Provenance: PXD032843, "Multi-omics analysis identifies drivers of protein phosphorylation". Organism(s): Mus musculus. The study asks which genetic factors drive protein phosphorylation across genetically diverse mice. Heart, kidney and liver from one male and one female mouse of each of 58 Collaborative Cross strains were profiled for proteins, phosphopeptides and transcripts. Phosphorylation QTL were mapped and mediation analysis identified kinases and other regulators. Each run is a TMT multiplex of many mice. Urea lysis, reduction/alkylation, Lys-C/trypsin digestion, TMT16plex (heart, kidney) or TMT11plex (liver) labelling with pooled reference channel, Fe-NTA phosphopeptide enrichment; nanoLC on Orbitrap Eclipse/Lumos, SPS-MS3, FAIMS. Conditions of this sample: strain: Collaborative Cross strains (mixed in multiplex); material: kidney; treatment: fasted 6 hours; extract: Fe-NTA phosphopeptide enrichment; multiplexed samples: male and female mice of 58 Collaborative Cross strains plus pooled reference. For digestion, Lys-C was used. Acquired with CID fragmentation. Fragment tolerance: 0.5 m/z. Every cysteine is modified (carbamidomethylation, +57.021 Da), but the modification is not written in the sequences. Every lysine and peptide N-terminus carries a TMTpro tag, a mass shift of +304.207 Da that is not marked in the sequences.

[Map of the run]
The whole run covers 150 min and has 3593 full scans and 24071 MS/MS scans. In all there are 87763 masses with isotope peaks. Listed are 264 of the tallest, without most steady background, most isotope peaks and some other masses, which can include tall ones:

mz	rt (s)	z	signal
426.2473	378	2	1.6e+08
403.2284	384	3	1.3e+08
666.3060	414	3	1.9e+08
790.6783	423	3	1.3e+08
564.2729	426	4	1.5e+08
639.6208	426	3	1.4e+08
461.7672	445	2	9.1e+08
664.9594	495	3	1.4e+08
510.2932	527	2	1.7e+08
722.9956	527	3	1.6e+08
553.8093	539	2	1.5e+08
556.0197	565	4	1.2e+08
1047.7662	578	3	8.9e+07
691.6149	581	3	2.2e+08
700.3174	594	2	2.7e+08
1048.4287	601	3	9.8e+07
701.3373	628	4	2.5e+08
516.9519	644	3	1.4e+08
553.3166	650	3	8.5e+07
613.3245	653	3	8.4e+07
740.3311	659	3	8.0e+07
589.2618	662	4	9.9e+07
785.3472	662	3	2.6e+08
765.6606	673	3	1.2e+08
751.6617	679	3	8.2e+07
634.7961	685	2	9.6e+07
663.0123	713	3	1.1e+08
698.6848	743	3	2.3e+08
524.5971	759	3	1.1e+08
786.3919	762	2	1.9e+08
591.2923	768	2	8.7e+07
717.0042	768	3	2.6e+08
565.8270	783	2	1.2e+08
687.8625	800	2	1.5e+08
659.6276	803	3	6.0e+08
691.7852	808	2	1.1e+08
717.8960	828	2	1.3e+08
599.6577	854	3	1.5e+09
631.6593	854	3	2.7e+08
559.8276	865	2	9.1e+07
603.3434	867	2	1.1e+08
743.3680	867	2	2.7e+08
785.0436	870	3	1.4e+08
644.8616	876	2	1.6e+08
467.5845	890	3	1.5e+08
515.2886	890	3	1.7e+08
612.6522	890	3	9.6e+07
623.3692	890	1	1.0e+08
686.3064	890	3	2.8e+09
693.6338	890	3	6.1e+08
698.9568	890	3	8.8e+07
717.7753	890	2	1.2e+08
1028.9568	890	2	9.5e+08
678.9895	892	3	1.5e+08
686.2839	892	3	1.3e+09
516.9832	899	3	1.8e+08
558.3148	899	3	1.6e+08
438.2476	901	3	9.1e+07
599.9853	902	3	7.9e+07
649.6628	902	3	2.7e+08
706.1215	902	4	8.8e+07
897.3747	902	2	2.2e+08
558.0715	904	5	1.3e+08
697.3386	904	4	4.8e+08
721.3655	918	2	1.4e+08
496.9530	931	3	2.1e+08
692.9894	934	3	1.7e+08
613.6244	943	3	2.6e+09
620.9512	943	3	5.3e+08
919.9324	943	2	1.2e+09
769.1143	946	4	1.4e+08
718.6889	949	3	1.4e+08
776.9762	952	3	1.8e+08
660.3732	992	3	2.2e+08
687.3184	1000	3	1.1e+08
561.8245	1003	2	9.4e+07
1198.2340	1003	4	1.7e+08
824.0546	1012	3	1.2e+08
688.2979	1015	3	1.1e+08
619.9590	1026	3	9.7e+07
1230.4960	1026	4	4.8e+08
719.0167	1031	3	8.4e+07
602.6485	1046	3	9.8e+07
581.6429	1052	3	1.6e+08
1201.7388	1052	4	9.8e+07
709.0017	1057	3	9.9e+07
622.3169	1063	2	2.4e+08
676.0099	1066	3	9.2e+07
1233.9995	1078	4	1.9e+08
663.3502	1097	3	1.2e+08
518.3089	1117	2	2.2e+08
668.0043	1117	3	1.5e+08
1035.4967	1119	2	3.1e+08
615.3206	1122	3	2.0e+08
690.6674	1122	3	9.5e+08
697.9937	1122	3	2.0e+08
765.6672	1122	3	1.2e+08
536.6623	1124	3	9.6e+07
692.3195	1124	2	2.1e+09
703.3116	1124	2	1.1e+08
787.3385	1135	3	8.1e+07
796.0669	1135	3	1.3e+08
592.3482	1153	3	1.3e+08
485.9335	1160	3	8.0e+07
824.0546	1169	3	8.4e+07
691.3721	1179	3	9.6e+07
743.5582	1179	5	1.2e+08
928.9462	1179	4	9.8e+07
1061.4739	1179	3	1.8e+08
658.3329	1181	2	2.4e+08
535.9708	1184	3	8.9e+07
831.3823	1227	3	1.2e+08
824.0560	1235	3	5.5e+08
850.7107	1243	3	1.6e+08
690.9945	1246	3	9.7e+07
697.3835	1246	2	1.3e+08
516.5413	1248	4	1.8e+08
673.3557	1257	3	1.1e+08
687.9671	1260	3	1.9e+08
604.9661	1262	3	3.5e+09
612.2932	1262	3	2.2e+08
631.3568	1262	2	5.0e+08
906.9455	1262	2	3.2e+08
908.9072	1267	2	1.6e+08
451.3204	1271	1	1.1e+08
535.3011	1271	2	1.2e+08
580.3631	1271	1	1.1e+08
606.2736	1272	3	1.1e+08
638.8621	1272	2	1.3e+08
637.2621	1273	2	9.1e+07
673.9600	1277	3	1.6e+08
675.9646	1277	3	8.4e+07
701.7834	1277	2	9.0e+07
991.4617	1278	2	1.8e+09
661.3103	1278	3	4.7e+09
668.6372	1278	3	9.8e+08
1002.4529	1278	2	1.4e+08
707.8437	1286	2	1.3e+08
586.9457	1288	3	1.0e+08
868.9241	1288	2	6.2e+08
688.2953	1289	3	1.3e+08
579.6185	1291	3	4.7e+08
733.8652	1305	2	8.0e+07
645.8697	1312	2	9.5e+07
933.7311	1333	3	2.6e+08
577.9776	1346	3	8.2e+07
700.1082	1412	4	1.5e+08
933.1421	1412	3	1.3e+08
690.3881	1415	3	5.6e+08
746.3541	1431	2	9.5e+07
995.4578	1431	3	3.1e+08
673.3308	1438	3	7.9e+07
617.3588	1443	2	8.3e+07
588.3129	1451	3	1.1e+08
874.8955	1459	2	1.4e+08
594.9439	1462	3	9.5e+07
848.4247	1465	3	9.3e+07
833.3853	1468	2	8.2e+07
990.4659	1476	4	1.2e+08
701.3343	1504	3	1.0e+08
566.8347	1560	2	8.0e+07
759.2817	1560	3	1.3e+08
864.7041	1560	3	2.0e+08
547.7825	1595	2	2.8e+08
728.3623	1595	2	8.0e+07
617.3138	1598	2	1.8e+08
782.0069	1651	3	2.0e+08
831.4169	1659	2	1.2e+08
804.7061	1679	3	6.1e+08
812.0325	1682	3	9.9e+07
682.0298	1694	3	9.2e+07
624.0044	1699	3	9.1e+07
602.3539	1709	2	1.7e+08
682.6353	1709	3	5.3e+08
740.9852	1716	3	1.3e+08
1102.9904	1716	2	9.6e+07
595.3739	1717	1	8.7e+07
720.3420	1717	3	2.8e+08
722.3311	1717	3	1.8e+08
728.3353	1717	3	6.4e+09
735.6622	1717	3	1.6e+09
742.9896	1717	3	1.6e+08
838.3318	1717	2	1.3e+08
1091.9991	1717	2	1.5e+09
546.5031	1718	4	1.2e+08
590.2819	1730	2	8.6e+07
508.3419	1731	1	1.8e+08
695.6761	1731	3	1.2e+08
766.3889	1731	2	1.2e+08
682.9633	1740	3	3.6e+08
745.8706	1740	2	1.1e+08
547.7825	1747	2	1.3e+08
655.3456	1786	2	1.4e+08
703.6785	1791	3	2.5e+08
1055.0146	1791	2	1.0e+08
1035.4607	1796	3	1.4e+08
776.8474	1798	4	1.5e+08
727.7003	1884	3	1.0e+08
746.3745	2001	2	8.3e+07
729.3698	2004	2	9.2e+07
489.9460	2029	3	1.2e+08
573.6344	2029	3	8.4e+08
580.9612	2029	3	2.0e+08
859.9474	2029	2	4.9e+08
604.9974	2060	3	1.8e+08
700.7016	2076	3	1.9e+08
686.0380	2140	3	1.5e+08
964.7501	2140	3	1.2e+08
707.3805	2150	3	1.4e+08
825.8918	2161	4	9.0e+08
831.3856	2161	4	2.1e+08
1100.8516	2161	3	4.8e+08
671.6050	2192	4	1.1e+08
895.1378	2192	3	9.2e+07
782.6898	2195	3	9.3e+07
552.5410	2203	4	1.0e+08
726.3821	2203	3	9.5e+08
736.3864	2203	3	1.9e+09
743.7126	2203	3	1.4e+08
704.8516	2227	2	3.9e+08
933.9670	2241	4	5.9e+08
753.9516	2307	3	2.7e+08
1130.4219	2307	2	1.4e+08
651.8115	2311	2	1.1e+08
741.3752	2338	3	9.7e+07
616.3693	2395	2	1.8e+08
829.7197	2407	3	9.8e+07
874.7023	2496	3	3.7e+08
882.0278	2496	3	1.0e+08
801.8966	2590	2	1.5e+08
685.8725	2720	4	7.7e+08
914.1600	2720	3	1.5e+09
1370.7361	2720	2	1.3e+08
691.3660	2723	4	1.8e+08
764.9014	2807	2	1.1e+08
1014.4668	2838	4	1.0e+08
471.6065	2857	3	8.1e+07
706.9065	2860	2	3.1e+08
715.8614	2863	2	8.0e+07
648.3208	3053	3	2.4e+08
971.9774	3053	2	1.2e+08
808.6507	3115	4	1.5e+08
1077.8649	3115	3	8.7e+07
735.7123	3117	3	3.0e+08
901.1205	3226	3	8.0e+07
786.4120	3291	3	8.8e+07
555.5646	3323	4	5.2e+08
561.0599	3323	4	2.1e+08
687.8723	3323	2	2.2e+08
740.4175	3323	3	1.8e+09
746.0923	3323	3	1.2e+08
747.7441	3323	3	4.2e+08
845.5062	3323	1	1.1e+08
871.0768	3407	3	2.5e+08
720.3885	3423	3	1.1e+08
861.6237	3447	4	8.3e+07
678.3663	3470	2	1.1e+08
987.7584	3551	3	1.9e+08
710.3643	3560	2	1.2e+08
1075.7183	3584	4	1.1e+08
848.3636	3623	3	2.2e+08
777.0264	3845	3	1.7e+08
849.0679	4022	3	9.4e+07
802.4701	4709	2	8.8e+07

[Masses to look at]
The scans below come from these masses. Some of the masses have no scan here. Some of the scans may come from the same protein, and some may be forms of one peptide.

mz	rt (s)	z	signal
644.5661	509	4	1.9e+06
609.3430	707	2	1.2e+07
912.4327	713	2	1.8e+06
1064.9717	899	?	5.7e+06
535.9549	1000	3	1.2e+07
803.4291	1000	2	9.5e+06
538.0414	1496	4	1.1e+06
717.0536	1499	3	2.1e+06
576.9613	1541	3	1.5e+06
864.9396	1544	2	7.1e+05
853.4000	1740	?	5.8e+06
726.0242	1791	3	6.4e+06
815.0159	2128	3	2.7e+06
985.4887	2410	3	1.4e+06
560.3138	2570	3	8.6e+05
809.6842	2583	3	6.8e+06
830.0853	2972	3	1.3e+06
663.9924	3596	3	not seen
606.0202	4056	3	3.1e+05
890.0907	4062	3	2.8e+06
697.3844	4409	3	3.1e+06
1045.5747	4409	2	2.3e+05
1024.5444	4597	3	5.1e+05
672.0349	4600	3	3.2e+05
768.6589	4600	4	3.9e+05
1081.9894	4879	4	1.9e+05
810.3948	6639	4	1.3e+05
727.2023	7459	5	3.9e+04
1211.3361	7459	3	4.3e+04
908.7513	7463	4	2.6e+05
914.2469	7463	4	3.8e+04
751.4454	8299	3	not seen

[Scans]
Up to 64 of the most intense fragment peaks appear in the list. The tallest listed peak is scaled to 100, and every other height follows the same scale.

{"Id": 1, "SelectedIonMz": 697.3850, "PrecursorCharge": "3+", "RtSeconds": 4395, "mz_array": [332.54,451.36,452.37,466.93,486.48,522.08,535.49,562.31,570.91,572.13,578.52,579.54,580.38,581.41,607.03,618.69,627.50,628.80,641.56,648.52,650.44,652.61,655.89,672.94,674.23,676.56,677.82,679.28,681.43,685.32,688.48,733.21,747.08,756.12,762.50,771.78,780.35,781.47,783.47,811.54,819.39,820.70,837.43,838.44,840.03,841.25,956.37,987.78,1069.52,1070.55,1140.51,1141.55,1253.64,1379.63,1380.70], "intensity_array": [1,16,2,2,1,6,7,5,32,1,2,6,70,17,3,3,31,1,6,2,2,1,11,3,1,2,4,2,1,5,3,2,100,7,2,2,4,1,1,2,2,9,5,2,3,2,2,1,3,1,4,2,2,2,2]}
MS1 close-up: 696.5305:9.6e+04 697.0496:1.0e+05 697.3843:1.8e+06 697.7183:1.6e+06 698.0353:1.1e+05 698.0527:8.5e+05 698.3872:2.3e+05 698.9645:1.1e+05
Proposed sequence: LAS[+79.9663]GGADLALGSIEK, near certain
From: Perilipin-1 (Plin1, Q8CGN5)
Peak annotations: y1 = 451.36 | y1 isotope = 452.37 | b9-H3PO4²⁺ = 522.08 | b8²⁺ = 535.49 | b9²⁺ = 570.91 | b10-H3PO4²⁺ = 578.52 | y2 = 580.38 | y2 isotope = 581.41 | b11-H3PO4²⁺ = 607.03 | b10²⁺ = 627.50 | b11²⁺ = 655.89 | a4 = 685.32 | b13-H2O²⁺ = 747.08 | b13²⁺ = 756.12 | y4 = 780.35 | y4 isotope = 781.47 | b14-H2O²⁺ = 811.54 | y5-H2O = 819.39 | b14²⁺ = 820.70 | y5 = 837.43 | y5 isotope = 838.44 | b7 = 956.37 | b8 = 1069.52 | b8 isotope = 1070.55 | b9 = 1140.51 | b9 isotope = 1141.55 | b10 = 1253.64

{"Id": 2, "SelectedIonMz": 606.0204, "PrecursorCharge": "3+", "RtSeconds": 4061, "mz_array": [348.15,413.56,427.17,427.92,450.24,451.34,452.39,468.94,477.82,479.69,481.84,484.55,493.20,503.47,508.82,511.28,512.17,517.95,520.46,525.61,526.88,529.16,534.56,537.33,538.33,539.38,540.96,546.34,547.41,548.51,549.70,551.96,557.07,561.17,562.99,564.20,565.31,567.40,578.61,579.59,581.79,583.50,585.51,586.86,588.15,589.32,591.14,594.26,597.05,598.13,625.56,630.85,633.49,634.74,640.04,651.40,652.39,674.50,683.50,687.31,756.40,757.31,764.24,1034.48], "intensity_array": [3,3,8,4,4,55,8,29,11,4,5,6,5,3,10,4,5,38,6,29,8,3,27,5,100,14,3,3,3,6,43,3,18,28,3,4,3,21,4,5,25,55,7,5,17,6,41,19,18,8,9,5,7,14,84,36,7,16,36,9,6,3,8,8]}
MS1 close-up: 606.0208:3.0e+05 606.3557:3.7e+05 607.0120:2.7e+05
Proposed sequence: PTALS[+79.9663]PTLLSK, near certain
From: Death-inducer obliterator 1 (Dido1, Q8C9B9)
Peak annotations: y1 = 451.34 | y1 isotope = 452.39 | b7-H3PO4²⁺ = 477.82 | y6²⁺ = 481.84 | b2 = 503.47 | b7-H2O²⁺ = 517.95 | b7²⁺ = 526.88 | b8-H3PO4²⁺ = 534.56 | y2 = 538.33 | y2 isotope = 539.38 | a3 = 546.34 | b8²⁺ = 583.50 | b9-H3PO4²⁺ = 591.14 | y3-H2O = 633.49 | b10-H3PO4²⁺ = 634.74 | b9²⁺ = 640.04 | y3 = 651.40 | y3 isotope = 652.39 | b10-H2O²⁺ = 674.50 | b10²⁺ = 683.50 | b4 = 687.31 | b5-H3PO4 = 756.40 | b5-H3PO4 isotope = 757.31 | b7-H2O = 1034.48

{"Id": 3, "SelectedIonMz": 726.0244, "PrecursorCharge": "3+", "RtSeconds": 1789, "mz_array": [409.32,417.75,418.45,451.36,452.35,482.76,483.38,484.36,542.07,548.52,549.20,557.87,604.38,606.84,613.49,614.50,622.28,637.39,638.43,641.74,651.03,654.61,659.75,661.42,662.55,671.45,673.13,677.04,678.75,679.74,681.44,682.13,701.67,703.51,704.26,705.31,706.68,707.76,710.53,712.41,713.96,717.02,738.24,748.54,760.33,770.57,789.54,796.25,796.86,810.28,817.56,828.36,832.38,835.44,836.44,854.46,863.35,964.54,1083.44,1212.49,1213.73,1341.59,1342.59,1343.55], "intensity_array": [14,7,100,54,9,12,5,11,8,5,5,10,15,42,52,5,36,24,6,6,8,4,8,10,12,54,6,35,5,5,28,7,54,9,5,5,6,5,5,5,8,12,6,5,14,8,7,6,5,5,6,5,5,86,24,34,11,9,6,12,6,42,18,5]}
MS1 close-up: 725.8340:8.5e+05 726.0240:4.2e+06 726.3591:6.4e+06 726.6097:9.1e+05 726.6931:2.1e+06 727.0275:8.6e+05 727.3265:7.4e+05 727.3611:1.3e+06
Proposed sequence: GGGQSS[+79.9663]PQEEPTWK, toss-up or GGGQS[+79.9663]SPQEEPTWK, toss-up
Localization is not certain.
From: Pre-mRNA-splicing factor CWC22 homolog (Cwc22, Q8C5N3)
Peak annotations under the best match: y4²⁺ = 418.45 | y1 = 451.36 | y1 isotope = 452.35 | y5²⁺ = 482.76 | b9-H3PO4²⁺ = 557.87 | b4 = 604.38 | b9²⁺ = 606.84 | b10-H3PO4²⁺ = 622.28 | y2 = 637.39 | y2 isotope = 638.43 | y8-H2O²⁺ = 651.03 | y8²⁺ = 659.75 | b10-H2O²⁺ = 662.55 | b10²⁺ = 671.45 | b6-H3PO4 = 760.33 | b12²⁺ = 770.57 | y4-H2O = 817.56 | y4 = 835.44 | y4 isotope = 836.44 | b13-H2O²⁺ = 854.46 | b13²⁺ = 863.35 | y5 = 964.54 | b8 = 1083.44 | b9 = 1212.49 | b10 = 1341.59 | b10 isotope = 1342.59

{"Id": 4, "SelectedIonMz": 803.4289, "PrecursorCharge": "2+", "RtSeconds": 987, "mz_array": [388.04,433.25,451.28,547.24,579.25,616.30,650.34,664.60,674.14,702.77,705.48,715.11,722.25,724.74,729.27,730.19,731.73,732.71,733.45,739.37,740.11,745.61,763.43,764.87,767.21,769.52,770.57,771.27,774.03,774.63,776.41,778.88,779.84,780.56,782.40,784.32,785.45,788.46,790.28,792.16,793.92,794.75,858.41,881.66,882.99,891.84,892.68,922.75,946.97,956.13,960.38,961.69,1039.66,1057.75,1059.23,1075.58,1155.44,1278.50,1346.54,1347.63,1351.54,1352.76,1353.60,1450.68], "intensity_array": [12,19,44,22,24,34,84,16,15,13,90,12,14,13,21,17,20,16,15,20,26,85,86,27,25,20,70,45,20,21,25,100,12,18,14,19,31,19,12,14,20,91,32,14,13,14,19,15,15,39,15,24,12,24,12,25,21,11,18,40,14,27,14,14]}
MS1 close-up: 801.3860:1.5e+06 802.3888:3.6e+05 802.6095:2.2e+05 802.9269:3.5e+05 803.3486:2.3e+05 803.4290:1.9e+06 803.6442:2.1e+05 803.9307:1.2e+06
Proposed sequence: QNS[+79.9663]LEAQK, very likely
Peak annotations: b1 = 433.25 | y1 = 451.28 | b2 = 547.24 | y2 = 579.25 | b3-H3PO4 = 616.30 | y3 = 650.34 | b4-H3PO4 = 729.27 | precursor-H2O²⁺ = 794.75 | b5-H3PO4 = 858.41 | y7-H3PO4 = 1075.58 | b7 = 1155.44

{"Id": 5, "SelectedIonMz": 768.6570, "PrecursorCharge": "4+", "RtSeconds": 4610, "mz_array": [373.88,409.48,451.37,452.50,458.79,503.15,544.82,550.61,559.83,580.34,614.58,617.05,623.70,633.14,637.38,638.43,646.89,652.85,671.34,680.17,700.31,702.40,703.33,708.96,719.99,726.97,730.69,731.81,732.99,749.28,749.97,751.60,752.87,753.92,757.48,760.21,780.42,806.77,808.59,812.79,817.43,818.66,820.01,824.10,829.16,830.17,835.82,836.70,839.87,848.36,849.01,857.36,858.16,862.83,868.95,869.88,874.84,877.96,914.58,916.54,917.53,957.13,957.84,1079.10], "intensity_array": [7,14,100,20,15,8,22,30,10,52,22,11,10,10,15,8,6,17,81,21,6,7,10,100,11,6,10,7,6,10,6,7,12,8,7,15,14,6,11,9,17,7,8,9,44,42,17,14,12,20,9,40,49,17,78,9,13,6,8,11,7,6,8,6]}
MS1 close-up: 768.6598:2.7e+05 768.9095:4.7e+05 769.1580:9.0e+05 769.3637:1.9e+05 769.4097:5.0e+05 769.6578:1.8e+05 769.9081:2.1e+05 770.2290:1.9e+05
Proposed sequence: AEQLAVNGASLGPSISEPDLT[+79.9663]SVK, toss-up or AEQLAVNGASLGPSIS[+79.9663]EPDLTSVK, long shot or AEQLAVNGASLGPS[+79.9663]ISEPDLTSVK, long shot or AEQLAVNGASLGPSISEPDLTS[+79.9663]VK, long shot
Localization is not certain.
From: Tyrosine-protein phosphatase non-receptor type 14 (Ptpn14, Q62130), if the peptide is right
Peak annotations under the best match: y1 = 451.37 | y1 isotope = 452.50 | y3 = 637.38 | y11²⁺ or y12-H3PO4²⁺ = 780.42 | y13-H3PO4²⁺ = 808.59 | b5 = 817.43 | y12²⁺ = 829.16 | y13²⁺ or b15²⁺ = 857.36 | b6 = 916.54 | b6 isotope = 917.53 | y15²⁺ = 957.84

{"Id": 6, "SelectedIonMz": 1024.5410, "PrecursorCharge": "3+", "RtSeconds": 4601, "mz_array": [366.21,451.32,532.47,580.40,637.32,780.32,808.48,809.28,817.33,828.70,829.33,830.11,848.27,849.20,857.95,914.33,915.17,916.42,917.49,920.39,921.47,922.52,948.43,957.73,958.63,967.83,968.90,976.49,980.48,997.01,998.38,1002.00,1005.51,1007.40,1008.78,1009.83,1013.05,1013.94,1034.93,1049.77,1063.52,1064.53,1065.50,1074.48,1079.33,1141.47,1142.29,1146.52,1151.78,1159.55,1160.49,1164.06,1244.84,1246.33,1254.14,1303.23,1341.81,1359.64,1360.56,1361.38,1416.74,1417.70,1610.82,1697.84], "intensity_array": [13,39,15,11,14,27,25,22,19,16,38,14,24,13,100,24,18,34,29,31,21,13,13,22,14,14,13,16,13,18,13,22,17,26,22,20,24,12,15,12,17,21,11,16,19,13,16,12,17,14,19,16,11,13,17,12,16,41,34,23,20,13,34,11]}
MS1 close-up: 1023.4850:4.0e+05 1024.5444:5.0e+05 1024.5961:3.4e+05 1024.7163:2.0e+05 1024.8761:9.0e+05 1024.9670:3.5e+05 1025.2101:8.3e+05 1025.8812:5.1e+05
Proposed sequence: AEQLAVNGASLGPSIS[+79.9663]EPDLTSVK, toss-up or AEQLAVNGASLGPS[+79.9663]ISEPDLTSVK, long shot
Localization is not certain.
From: Tyrosine-protein phosphatase non-receptor type 14 (Ptpn14, Q62130)
Peak annotations under the best match: y1 = 451.32 | y7²⁺ or y2-H2O = 532.47 | y3 = 637.32 | y11²⁺ or y12-H3PO4²⁺ = 780.32 | y13-H3PO4²⁺ = 808.48 | b5 = 817.33 | y12²⁺ = 829.33 | y14²⁺ = 914.33 | b6 = 916.42 | y6-H2O or y15-H2O²⁺ = 948.43 | y15²⁺ = 957.73 | y7 = 1063.52 | y19-H3PO4²⁺ = 1079.33 | b9-NH3 = 1141.47 | y20²⁺ = 1164.06 | y9 = 1359.64 | y9 isotope = 1360.56

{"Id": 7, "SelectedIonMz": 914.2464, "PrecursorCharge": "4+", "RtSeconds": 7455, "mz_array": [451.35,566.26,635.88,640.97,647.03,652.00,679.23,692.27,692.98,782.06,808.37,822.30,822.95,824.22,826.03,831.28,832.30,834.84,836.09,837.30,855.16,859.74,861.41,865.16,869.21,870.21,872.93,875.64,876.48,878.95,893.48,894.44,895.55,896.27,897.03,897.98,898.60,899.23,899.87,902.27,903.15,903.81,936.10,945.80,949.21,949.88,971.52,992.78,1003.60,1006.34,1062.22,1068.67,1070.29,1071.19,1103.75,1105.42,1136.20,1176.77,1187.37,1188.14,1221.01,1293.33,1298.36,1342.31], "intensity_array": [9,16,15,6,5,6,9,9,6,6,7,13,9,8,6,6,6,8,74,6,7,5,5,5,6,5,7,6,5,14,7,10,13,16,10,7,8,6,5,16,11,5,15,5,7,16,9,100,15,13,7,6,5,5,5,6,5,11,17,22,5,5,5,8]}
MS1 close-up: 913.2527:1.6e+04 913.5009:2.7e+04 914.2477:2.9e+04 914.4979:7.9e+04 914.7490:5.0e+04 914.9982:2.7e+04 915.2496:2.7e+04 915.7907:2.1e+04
Proposed sequence: no confident match

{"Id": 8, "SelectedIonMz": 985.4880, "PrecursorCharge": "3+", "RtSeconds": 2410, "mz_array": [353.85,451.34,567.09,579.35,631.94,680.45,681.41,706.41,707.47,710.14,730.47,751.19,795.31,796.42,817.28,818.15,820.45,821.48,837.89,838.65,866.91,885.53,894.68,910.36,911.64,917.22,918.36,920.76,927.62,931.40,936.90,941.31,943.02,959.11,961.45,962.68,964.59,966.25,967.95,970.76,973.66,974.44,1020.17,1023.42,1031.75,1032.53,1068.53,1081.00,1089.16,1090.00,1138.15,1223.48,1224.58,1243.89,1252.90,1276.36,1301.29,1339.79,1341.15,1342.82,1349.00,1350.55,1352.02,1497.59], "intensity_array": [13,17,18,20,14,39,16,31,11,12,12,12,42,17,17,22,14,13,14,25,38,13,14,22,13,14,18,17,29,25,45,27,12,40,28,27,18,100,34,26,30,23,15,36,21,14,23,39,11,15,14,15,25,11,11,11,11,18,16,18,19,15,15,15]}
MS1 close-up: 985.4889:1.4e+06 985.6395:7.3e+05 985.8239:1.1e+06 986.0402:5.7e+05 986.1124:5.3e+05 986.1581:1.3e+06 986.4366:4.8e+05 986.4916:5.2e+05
Proposed sequence: VITSDRSSEVGT[+79.9663]DEALDDTQK, long shot or VITSDRSS[+79.9663]EVGTDEALDDTQK, long shot or VITSDRS[+79.9663]SEVGTDEALDDTQK, long shot
Localization is not certain.
From: STE20-like serine/threonine-protein kinase (Slk, O54988)
Peak annotations under the best match: y1 = 451.34 | y2 = 579.35 | y3 = 680.45 | y3 isotope = 681.41 | y4 = 795.31 | y4 isotope = 796.42 | b13-H3PO4²⁺ = 817.28 | b5 = 820.45 | y5 = 910.36 | b14²⁺ = 931.40 | b15²⁺ = 966.25 | y6 = 1023.42 | b17²⁺ = 1081.00 | b18-H3PO4²⁺ = 1089.16 | b18²⁺ = 1138.15 | y8 = 1223.48

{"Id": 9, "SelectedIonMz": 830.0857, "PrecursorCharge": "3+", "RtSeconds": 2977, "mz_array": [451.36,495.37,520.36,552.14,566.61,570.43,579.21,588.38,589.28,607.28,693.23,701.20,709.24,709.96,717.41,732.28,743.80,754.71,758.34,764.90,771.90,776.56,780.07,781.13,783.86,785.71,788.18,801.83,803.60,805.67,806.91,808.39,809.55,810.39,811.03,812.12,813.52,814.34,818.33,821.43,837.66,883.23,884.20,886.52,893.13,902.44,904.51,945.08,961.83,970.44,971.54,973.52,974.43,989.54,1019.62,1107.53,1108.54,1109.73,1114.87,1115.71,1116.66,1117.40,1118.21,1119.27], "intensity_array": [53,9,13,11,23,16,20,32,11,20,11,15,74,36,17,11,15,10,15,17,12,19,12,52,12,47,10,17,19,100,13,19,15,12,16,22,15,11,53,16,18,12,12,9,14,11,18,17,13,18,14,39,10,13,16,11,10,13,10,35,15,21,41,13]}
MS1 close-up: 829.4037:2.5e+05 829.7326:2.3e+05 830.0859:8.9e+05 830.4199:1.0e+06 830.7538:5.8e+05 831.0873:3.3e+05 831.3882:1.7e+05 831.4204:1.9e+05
Proposed sequence: TNSPSIS[+79.9663]PSMLSNAEHK, very likely
From: Ataxin-2 (Atxn2, O70305)
Peak annotations: y1 = 451.36 | y6²⁺ = 495.37 | b2 = 520.36 | y2 = 588.38 | b3 = 607.28 | y10²⁺ = 709.24 | y3 = 717.41 | b14-H3PO4²⁺ = 837.66 | b6-H2O or b14²⁺ = 886.52 | y13²⁺ = 893.13 | y5 = 902.44 | b6 = 904.51 | b16-H3PO4²⁺ = 970.44 | b7-H3PO4 = 973.52 | b7-H3PO4 isotope = 974.43 | y6 = 989.54 | b16²⁺ = 1019.62

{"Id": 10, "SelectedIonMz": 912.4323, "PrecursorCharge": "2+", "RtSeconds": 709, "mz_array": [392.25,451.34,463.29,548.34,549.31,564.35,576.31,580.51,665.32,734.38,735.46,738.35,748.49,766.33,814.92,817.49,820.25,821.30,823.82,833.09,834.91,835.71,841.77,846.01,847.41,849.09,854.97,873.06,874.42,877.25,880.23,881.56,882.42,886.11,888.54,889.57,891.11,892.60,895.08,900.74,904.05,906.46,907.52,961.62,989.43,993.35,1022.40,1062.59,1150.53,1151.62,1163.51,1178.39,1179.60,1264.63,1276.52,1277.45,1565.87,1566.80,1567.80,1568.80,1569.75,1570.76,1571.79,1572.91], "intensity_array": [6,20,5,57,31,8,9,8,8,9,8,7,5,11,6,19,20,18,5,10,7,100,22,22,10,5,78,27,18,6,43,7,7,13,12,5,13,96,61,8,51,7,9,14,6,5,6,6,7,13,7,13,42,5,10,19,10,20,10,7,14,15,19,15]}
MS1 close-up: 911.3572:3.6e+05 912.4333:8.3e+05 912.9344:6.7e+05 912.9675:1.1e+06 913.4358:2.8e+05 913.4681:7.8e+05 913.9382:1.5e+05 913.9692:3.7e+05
Proposed sequence: SS[+79.9663]DEDATGEPK, likely or S[+79.9663]SDEDATGEPK, long shot
Localization is not certain.
From: DNA-directed RNA polymerase III subunit RPC3 (Polr3c, Q9D483)
Peak annotations under the best match: b1 = 392.25 | y1 = 451.34 | y2 = 548.34 | b3-H3PO4 = 576.31 | y4 = 734.38 | y5-H2O = 817.49 | b5-H3PO4 = 820.25 | y5 = 835.71 | y6-H2O = 888.54 | y6 = 906.46 | b6 = 989.43 | a7 = 1062.59 | y8 = 1150.53 | b9-H3PO4 = 1178.39 | b9 = 1276.52

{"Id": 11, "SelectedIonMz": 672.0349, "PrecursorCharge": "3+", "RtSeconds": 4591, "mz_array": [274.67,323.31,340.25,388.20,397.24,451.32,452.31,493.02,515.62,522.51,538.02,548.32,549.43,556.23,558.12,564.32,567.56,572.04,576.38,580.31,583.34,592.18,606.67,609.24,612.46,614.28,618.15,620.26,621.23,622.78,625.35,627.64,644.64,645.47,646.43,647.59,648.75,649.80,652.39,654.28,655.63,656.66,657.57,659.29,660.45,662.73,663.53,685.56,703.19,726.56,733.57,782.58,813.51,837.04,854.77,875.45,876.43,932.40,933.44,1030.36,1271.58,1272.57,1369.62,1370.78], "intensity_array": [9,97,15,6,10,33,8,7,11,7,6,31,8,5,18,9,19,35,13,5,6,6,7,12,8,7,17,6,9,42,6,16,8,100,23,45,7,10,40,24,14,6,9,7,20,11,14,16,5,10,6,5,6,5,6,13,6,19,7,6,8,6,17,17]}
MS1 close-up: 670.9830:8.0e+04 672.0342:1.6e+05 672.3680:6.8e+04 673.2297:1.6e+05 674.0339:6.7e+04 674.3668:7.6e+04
Proposed sequence: TTIS[+79.9663]WGPLEPPK, very likely or TT[+79.9663]ISWGPLEPPK, long shot
Localization is not certain.
From: Rho guanine nucleotide exchange factor 7 (Arhgef7, Q9ES28)
Peak annotations under the best match: y2²⁺ = 274.67 | y3²⁺ = 323.31 | y1 = 451.32 | y1 isotope = 452.31 | y6²⁺ = 493.02 | b7-H3PO4²⁺ or b6²⁺ = 515.62 | y2 = 548.32 | y2 isotope = 549.43 | b7²⁺ = 564.32 | b8-H3PO4²⁺ = 572.04 | y8²⁺ = 614.28 | b3 = 620.26 | b8²⁺ = 621.23 | y3 = 645.47 | y3 isotope = 646.43 | b9²⁺ = 685.56 | b11-H3PO4²⁺ = 733.57 | b11²⁺ = 782.58 | b5-H3PO4 = 875.45 | b5-H3PO4 isotope = 876.43 | b6-H3PO4 = 932.40 | b6-H3PO4 isotope = 933.44 | b6 = 1030.36 | b9-H3PO4 = 1271.58 | b9-H3PO4 isotope = 1272.57 | b9 = 1369.62 | b9 isotope = 1370.78

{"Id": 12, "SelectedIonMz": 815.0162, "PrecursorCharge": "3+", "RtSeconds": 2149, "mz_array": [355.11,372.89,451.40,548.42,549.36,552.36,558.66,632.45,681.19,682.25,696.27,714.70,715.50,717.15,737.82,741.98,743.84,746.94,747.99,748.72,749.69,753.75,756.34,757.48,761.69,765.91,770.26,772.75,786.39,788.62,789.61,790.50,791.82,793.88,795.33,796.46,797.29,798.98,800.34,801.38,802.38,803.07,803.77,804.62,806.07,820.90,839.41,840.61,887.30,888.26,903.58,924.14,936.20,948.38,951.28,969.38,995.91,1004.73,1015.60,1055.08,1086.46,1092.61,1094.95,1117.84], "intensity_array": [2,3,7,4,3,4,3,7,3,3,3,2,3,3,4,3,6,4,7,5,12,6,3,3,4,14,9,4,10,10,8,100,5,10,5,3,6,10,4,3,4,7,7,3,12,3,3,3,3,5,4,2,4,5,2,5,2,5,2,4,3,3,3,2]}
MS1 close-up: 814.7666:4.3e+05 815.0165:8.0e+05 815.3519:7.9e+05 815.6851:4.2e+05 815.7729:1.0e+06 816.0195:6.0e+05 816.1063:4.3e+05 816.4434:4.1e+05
Proposed sequence: SDS[+79.9663]DLLTCSPTEDATM[+15.9949]GSR, long shot or S[+79.9663]DSDLLTCSPTEDATM[+15.9949]GSR, long shot
Localization is not certain.
From: Ankyrin repeat and SAM domain-containing protein 1A (Anks1a, P59672), if the peptide is right
Peak annotations under the best match: b6 = 1015.60

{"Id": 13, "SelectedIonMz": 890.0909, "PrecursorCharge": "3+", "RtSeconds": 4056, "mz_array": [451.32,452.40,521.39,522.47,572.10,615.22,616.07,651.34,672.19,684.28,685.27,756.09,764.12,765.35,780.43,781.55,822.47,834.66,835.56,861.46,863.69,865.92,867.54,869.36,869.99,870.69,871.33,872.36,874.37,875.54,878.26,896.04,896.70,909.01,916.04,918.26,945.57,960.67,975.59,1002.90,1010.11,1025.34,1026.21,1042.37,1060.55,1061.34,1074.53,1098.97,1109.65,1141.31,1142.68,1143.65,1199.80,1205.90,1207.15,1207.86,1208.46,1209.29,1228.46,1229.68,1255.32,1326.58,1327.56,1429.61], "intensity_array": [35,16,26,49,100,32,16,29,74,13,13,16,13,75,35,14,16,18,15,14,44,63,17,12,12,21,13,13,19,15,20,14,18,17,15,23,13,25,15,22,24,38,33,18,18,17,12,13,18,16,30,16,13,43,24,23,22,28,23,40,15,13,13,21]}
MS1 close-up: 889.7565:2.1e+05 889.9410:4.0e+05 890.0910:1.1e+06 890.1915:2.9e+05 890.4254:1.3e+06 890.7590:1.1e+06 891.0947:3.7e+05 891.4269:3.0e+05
Proposed sequence: FS[+79.9663]GWYDADLSPAGHEEAK, near certain
From: Phosphoglycerate mutase 1 (Pgam1, Q9DBJ1)
Peak annotations: y1 = 451.32 | b2-H3PO4 = 521.39 | y2 = 522.47 | y8²⁺ = 572.10 | y9²⁺ = 615.22 | y3 = 651.34 | y10²⁺ = 672.19 | y16³⁺ = 684.28 | y12²⁺ = 765.35 | y4 = 780.43 | y4 isotope = 781.55 | y13²⁺ = 822.47 | b13-H2O²⁺ = 867.54 | b14-H3PO4²⁺ = 896.04 | b15-H3PO4²⁺ = 960.67 | b6-H3PO4 = 1042.37 | b17²⁺ = 1109.65 | y8 = 1142.68 | y8 isotope = 1143.65 | b8-H3PO4 = 1228.46 | y9 = 1229.68 | b8 = 1326.58 | b8 isotope = 1327.56

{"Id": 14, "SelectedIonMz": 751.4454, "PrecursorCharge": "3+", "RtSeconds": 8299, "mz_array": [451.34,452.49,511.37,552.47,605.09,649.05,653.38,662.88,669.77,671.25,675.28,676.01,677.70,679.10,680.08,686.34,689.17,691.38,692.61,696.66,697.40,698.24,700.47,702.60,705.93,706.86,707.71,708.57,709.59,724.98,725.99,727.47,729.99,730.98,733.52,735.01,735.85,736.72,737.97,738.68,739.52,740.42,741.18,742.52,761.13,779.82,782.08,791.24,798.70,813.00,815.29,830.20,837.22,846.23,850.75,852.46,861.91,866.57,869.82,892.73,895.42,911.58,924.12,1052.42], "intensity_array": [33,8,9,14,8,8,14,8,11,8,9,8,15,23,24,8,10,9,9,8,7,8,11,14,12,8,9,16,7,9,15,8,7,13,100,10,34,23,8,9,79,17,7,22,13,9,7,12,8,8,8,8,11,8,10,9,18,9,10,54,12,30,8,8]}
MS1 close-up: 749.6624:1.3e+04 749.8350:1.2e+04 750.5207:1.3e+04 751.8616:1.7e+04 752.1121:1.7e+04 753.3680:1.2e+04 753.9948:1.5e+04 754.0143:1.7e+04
Proposed sequence: FIYVAIAQFIETTK, likely
From: Tyrosine-protein phosphatase non-receptor type 6 (Ptpn6, P29351), if the peptide is right
Peak annotations: y1 = 451.34 | y1 isotope = 452.49 | y2 = 552.47 | y3 = 653.38 | a3 = 700.47 | b10²⁺ = 735.85 | b13-H2O²⁺ = 892.73 | y5 = 895.42

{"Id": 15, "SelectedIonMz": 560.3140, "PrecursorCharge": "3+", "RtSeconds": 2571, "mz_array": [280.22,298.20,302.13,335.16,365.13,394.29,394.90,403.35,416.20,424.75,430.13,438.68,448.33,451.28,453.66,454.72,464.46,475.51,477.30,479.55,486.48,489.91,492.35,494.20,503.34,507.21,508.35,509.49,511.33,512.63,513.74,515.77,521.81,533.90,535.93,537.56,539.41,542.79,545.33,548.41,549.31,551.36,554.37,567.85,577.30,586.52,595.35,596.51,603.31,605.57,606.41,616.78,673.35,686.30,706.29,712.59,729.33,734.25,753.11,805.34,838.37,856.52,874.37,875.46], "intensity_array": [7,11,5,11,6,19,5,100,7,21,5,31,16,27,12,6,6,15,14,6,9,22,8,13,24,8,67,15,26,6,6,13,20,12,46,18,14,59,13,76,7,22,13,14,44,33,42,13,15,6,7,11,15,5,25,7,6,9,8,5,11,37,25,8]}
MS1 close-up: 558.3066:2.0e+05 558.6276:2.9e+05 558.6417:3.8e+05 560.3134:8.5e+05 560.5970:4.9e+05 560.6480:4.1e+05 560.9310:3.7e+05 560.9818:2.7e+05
Proposed sequence: S[+79.9663]ITSTPLSGK, long shot or SIT[+79.9663]STPLSGK, long shot or SITS[+79.9663]TPLSGK, long shot or SITST[+79.9663]PLSGK, long shot
Localization is not certain.
From: Ankycorbin (Rai14, Q9EP71)
Peak annotations under the best match: y3²⁺ = 298.20 | y5²⁺ = 403.35 | y1 = 451.28 | y6²⁺ = 453.66 | b6²⁺ = 486.48 | y2 = 508.35 | y2 isotope = 509.49 | b7-H2O²⁺ = 533.90 | b8-H3PO4²⁺ = 537.56 | b7²⁺ = 542.79 | precursor-H2O³⁺ = 554.37 | b8-H2O²⁺ or y3-H2O = 577.30 | b8²⁺ = 586.52 | y3 = 595.35 | y3 isotope = 596.51 | b3 = 686.30 | y5 = 805.34 | b5 = 874.37 | b5 isotope = 875.46

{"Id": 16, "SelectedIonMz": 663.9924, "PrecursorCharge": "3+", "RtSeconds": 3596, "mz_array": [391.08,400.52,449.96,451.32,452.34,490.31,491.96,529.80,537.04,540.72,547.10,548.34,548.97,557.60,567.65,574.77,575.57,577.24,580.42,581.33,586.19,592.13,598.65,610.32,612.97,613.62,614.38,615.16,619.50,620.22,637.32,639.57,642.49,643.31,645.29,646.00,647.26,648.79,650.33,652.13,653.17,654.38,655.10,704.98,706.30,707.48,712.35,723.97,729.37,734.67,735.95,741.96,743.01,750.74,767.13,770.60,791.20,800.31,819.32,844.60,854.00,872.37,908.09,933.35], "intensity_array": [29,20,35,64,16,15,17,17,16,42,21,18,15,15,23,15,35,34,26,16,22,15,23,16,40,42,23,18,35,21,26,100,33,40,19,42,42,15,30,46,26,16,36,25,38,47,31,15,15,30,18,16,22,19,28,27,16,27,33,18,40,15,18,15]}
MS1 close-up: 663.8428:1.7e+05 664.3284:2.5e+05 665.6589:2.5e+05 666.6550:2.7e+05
Proposed sequence: LS[+79.9663]QNACILESVSER, near certain
From: STE20-like serine/threonine-protein kinase (Slk, O54988)
Peak annotations: y3 = 391.08 | y4 = 490.31 | y5 = 577.24 | b7²⁺ = 586.19 | y11²⁺ = 639.57 | b8²⁺ = 643.31 | y6 = 706.30 | b9²⁺ = 707.48 | b4-H3PO4 = 729.37 | b11²⁺ or b5-H3PO4 = 800.31 | y7 = 819.32

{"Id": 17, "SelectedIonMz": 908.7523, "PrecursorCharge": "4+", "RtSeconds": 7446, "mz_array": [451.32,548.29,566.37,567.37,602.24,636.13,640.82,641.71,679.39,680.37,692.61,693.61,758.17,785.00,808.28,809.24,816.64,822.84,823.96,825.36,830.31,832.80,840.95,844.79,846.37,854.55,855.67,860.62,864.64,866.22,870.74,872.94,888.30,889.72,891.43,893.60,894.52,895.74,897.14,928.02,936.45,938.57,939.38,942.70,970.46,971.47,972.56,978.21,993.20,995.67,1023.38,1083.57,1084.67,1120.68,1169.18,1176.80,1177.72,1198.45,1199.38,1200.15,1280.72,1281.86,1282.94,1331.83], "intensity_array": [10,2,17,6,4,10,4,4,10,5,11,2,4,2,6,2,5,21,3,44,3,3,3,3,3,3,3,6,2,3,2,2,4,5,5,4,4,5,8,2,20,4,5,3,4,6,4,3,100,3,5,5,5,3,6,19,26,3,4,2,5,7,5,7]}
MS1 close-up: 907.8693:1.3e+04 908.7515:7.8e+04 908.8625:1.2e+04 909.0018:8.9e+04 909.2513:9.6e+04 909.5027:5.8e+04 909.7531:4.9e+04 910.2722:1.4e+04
Proposed sequence: HLEGLSEEAIMELNLPTGIPIVYELDK, near certain
From: Phosphoglycerate mutase 1 (Pgam1, Q9DBJ1)
Peak annotations: y1 = 451.32 | y2-H2O = 548.29 | y2 = 566.37 | y2 isotope = 567.37 | b9²⁺ = 636.13 | y3 = 679.39 | y3 isotope = 680.37 | b10²⁺ = 692.61 | b12²⁺ = 822.84 | y12²⁺ = 825.36 | b5 = 854.55 | b14²⁺ = 936.45 | y14²⁺ = 938.57 | y5 = 971.47 | y5 isotope = 972.56 | b19²⁺ = 1176.80 | y8 = 1280.72

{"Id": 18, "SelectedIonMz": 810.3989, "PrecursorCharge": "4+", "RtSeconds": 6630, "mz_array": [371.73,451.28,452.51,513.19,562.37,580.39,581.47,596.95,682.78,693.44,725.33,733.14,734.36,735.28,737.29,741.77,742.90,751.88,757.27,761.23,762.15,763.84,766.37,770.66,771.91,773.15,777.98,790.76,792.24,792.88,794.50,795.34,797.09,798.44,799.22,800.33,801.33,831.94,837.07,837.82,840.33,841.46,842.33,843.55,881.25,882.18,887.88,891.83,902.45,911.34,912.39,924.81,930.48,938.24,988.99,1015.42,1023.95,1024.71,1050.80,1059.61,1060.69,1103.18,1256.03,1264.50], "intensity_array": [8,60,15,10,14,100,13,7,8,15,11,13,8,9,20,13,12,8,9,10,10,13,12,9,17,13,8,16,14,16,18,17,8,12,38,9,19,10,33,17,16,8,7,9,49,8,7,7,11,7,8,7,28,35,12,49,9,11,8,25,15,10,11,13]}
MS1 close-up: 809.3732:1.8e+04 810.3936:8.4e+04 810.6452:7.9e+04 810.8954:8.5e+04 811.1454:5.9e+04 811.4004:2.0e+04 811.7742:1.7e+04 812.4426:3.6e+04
Proposed sequence: LCYVALDFEQEMATAASSSS[+79.9663]LEK, toss-up or LCYVALDFEQEMATAASSS[+79.9663]SLEK, long shot or LCYVALDFEQEMATAASS[+79.9663]SSLEK, long shot or LCYVALDFEQEMATAAS[+79.9663]SSSLEK, long shot
Localization is not certain.
From: Actin, cytoplasmic 2 (Actg1, P63260) (or a close relative)
Peak annotations under the best match: y1 = 451.28 | y2-H2O = 562.37 | y2 = 580.39 | y2 isotope = 581.47 | y8²⁺ = 596.95 | y10²⁺ = 682.78 | y3 = 693.44 | b11²⁺ = 837.07 | b12²⁺ = 902.45 | y14²⁺ = 912.39 | y5-NH3 = 930.48 | b13²⁺ = 938.24 | b15²⁺ = 1023.95 | b16²⁺ = 1059.61 | b17²⁺ = 1103.18 | b20-H2O²⁺ = 1264.50

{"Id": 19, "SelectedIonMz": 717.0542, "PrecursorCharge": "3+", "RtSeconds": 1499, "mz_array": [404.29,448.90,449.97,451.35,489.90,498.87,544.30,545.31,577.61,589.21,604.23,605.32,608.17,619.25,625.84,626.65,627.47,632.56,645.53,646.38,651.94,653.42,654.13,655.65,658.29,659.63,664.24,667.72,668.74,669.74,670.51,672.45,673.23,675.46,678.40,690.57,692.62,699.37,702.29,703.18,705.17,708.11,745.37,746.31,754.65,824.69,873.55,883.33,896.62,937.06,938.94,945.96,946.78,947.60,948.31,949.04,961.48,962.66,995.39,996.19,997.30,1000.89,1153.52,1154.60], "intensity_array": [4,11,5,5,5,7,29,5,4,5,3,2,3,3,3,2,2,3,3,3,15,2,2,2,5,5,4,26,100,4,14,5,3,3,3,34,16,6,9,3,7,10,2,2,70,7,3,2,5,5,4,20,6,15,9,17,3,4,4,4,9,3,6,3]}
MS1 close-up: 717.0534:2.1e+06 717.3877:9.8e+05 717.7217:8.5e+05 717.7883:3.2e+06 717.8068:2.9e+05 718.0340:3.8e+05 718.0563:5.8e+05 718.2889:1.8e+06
Proposed sequence: VGT[+79.9663]PTRPCPPPPGK, very likely or VGTPT[+79.9663]RPCPPPPGK, long shot
Localization is not certain.
From: Epidermal growth factor receptor substrate 15 (Eps15, P42567)
Peak annotations under the best match: b1 = 404.29 | y6²⁺ = 448.90 | y1 = 451.35 | b3-H3PO4 = 544.30 | b3-H3PO4 isotope = 545.31 | b10-H3PO4²⁺ = 675.46 | y4 = 702.29 | y4 isotope = 703.18 | y11²⁺ = 754.65 | y13²⁺ = 873.55 | y6 = 896.62 | y8 = 1153.52 | y8 isotope = 1154.60

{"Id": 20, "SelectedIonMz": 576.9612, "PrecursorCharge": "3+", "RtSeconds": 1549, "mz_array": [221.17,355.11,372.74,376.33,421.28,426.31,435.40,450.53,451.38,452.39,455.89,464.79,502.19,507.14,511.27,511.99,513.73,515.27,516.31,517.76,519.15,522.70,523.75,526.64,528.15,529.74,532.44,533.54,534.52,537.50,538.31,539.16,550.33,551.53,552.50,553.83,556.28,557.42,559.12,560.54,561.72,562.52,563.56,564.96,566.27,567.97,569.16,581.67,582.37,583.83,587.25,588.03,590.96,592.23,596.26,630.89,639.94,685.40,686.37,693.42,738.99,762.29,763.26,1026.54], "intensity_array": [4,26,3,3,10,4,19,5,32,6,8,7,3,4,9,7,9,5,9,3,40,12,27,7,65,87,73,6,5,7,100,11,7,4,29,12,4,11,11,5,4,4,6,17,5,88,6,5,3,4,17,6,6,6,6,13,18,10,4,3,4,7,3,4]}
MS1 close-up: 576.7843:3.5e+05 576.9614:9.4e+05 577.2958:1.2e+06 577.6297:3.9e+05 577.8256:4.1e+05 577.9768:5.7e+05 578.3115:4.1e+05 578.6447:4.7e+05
Proposed sequence: ASETS[+79.9663]PSFSK, very likely
From: Ataxin-2 (Atxn2, O70305)
Peak annotations: b1 = 376.33 | y5²⁺ or a2 = 435.40 | y1 = 451.38 | y1 isotope = 452.39 | b7-H2O²⁺ = 513.73 | y6²⁺ = 519.15 | b7²⁺ = 522.70 | y2 = 538.31 | y2 isotope = 539.16 | b8-H2O²⁺ = 587.25 | b9-H3PO4²⁺ = 590.96 | b3 = 592.23 | b8²⁺ = 596.26 | b9-H2O²⁺ = 630.89 | b9²⁺ = 639.94 | y3 = 685.40 | y3 isotope = 686.37 | b4 = 693.42 | b5-H3PO4 = 762.29 | b5-H3PO4 isotope = 763.26

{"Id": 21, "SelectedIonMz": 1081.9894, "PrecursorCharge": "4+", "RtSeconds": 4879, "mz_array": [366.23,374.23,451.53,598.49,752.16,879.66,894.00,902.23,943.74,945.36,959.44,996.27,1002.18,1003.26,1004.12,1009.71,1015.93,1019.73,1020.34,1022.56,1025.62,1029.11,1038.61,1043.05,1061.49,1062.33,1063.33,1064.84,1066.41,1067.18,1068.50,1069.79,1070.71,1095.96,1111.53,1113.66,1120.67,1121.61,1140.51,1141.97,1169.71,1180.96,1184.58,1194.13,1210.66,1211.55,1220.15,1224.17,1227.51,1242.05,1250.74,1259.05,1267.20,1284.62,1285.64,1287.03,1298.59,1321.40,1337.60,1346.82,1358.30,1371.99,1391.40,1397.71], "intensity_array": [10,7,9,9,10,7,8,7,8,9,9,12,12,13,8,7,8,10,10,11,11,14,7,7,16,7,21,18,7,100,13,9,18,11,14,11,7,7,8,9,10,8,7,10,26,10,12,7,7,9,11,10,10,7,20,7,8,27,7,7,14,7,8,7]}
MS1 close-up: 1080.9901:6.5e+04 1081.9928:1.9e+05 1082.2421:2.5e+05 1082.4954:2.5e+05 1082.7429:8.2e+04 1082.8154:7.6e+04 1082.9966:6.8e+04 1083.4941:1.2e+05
Proposed sequence: unknown

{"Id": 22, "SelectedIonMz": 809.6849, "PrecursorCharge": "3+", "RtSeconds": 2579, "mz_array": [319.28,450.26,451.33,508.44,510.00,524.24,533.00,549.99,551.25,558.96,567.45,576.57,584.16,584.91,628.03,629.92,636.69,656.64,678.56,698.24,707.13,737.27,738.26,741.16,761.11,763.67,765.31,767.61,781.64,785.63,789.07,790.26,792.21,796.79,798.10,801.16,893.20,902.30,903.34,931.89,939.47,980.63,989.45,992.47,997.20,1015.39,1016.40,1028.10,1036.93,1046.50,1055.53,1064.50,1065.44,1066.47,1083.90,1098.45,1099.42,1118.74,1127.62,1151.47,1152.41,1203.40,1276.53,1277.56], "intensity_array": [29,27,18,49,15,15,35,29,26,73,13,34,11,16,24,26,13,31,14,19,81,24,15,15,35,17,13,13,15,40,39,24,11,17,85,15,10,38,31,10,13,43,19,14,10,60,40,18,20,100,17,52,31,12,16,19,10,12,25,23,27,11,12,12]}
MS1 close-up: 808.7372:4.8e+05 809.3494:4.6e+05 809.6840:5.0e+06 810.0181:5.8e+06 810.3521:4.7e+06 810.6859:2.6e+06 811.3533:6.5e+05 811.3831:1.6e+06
Proposed sequence: SDS[+79.9663]DLLTCSPTEDATMGSR, toss-up or S[+79.9663]DSDLLTCSPTEDATMGSR, toss-up
Localization is not certain.
From: Ankyrin repeat and SAM domain-containing protein 1A (Anks1a, P59672)
Peak annotations under the best match: y3 = 319.28 | y4 = 450.26 | y10²⁺ = 533.00 | y5 = 551.25 | y11²⁺ = 576.57 | y12²⁺ = 656.64 | y13²⁺ = 707.13 | y7 = 737.27 | y14²⁺ = 763.67 | b11²⁺ = 781.64 | b4 = 789.07 | b4 isotope = 790.26 | b12-H3PO4²⁺ = 796.79 | b5 = 902.30 | b15-H2O²⁺ = 980.63 | b15²⁺ = 989.45 | b6 = 1015.39 | b6 isotope = 1016.40 | y10 = 1064.50 | y10 isotope = 1065.44 | b17²⁺ = 1083.90 | b7-H2O = 1098.45 | b7-H2O isotope = 1099.42 | y11 = 1151.47 | b8 = 1276.53 | b8 isotope = 1277.56

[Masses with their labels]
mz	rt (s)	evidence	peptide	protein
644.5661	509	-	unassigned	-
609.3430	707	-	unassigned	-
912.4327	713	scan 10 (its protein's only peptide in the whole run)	SS[+79.9663]DEDATGEPK (site uncertain)	Polr3c (rests on one peptide)
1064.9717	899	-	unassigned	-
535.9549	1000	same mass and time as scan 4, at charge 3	QNS[+79.9663]LEAQK	-
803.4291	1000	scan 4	QNS[+79.9663]LEAQK	-
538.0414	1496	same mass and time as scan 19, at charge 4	VGT[+79.9663]PTRPCPPPPGK (site uncertain)	Eps15
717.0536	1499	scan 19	VGT[+79.9663]PTRPCPPPPGK (site uncertain)	Eps15
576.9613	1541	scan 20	ASETS[+79.9663]PSFSK	Atxn2
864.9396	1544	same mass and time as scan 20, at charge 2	ASETS[+79.9663]PSFSK	Atxn2
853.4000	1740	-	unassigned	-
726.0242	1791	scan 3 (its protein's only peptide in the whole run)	GGGQSS[+79.9663]PQEEPTWK (site uncertain)	Cwc22 (rests on one peptide)
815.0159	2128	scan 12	SDS[+79.9663]DLLTCSPTEDATM[+15.9949]GSR (only a guess)	Anks1a, if the peptide is right
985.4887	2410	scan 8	VITSDRSSEVGT[+79.9663]DEALDDTQK (site uncertain)	Slk
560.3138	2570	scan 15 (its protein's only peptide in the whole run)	S[+79.9663]ITSTPLSGK (site uncertain)	Rai14 (rests on one peptide)
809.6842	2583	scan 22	SDS[+79.9663]DLLTCSPTEDATMGSR (site uncertain)	Anks1a
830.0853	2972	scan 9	TNSPSIS[+79.9663]PSMLSNAEHK	Atxn2
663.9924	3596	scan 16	LS[+79.9663]QNACILESVSER	Slk
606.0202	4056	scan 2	PTALS[+79.9663]PTLLSK	Dido1
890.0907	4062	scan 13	FS[+79.9663]GWYDADLSPAGHEEAK	Pgam1
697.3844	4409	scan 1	LAS[+79.9663]GGADLALGSIEK	Plin1
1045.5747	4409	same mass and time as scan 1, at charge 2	LAS[+79.9663]GGADLALGSIEK	Plin1
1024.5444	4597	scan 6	AEQLAVNGASLGPSIS[+79.9663]EPDLTSVK (site uncertain)	Ptpn14
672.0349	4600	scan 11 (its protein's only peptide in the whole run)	TTIS[+79.9663]WGPLEPPK (site uncertain)	Arhgef7 (rests on one peptide)
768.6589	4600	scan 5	AEQLAVNGASLGPSISEPDLT[+79.9663]SVK (only a guess)	Ptpn14, if the peptide is right
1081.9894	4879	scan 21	unassigned	-
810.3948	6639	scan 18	LCYVALDFEQEMATAASSSS[+79.9663]LEK (site uncertain)	Actg1 (or a close relative)
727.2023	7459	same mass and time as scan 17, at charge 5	HLEGLSEEAIMELNLPTGIPIVYELDK	Pgam1
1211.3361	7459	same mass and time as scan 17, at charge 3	HLEGLSEEAIMELNLPTGIPIVYELDK	Pgam1
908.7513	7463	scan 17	HLEGLSEEAIMELNLPTGIPIVYELDK	Pgam1
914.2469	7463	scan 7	unassigned	-
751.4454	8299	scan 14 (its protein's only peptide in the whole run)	FIYVAIAQFIETTK (uncertain)	Ptpn6, if the peptide is right (rests on one peptide)

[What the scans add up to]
- Scans 8 and 16: 2 peptides of STE20-like serine/threonine-protein kinase (Slk, O54988). These scans cover residues 353-366 and 536-556 of its 1233 residues.
- Scans 9 and 20: 2 peptides of Ataxin-2 (Atxn2, O70305). These scans cover residues 737-746 and 830-846 of its 1285 residues.
- Scans 13 and 17: 2 peptides of Phosphoglycerate mutase 1 (Pgam1, Q9DBJ1). These scans cover residues 22-39 and 196-222 of its 254 residues.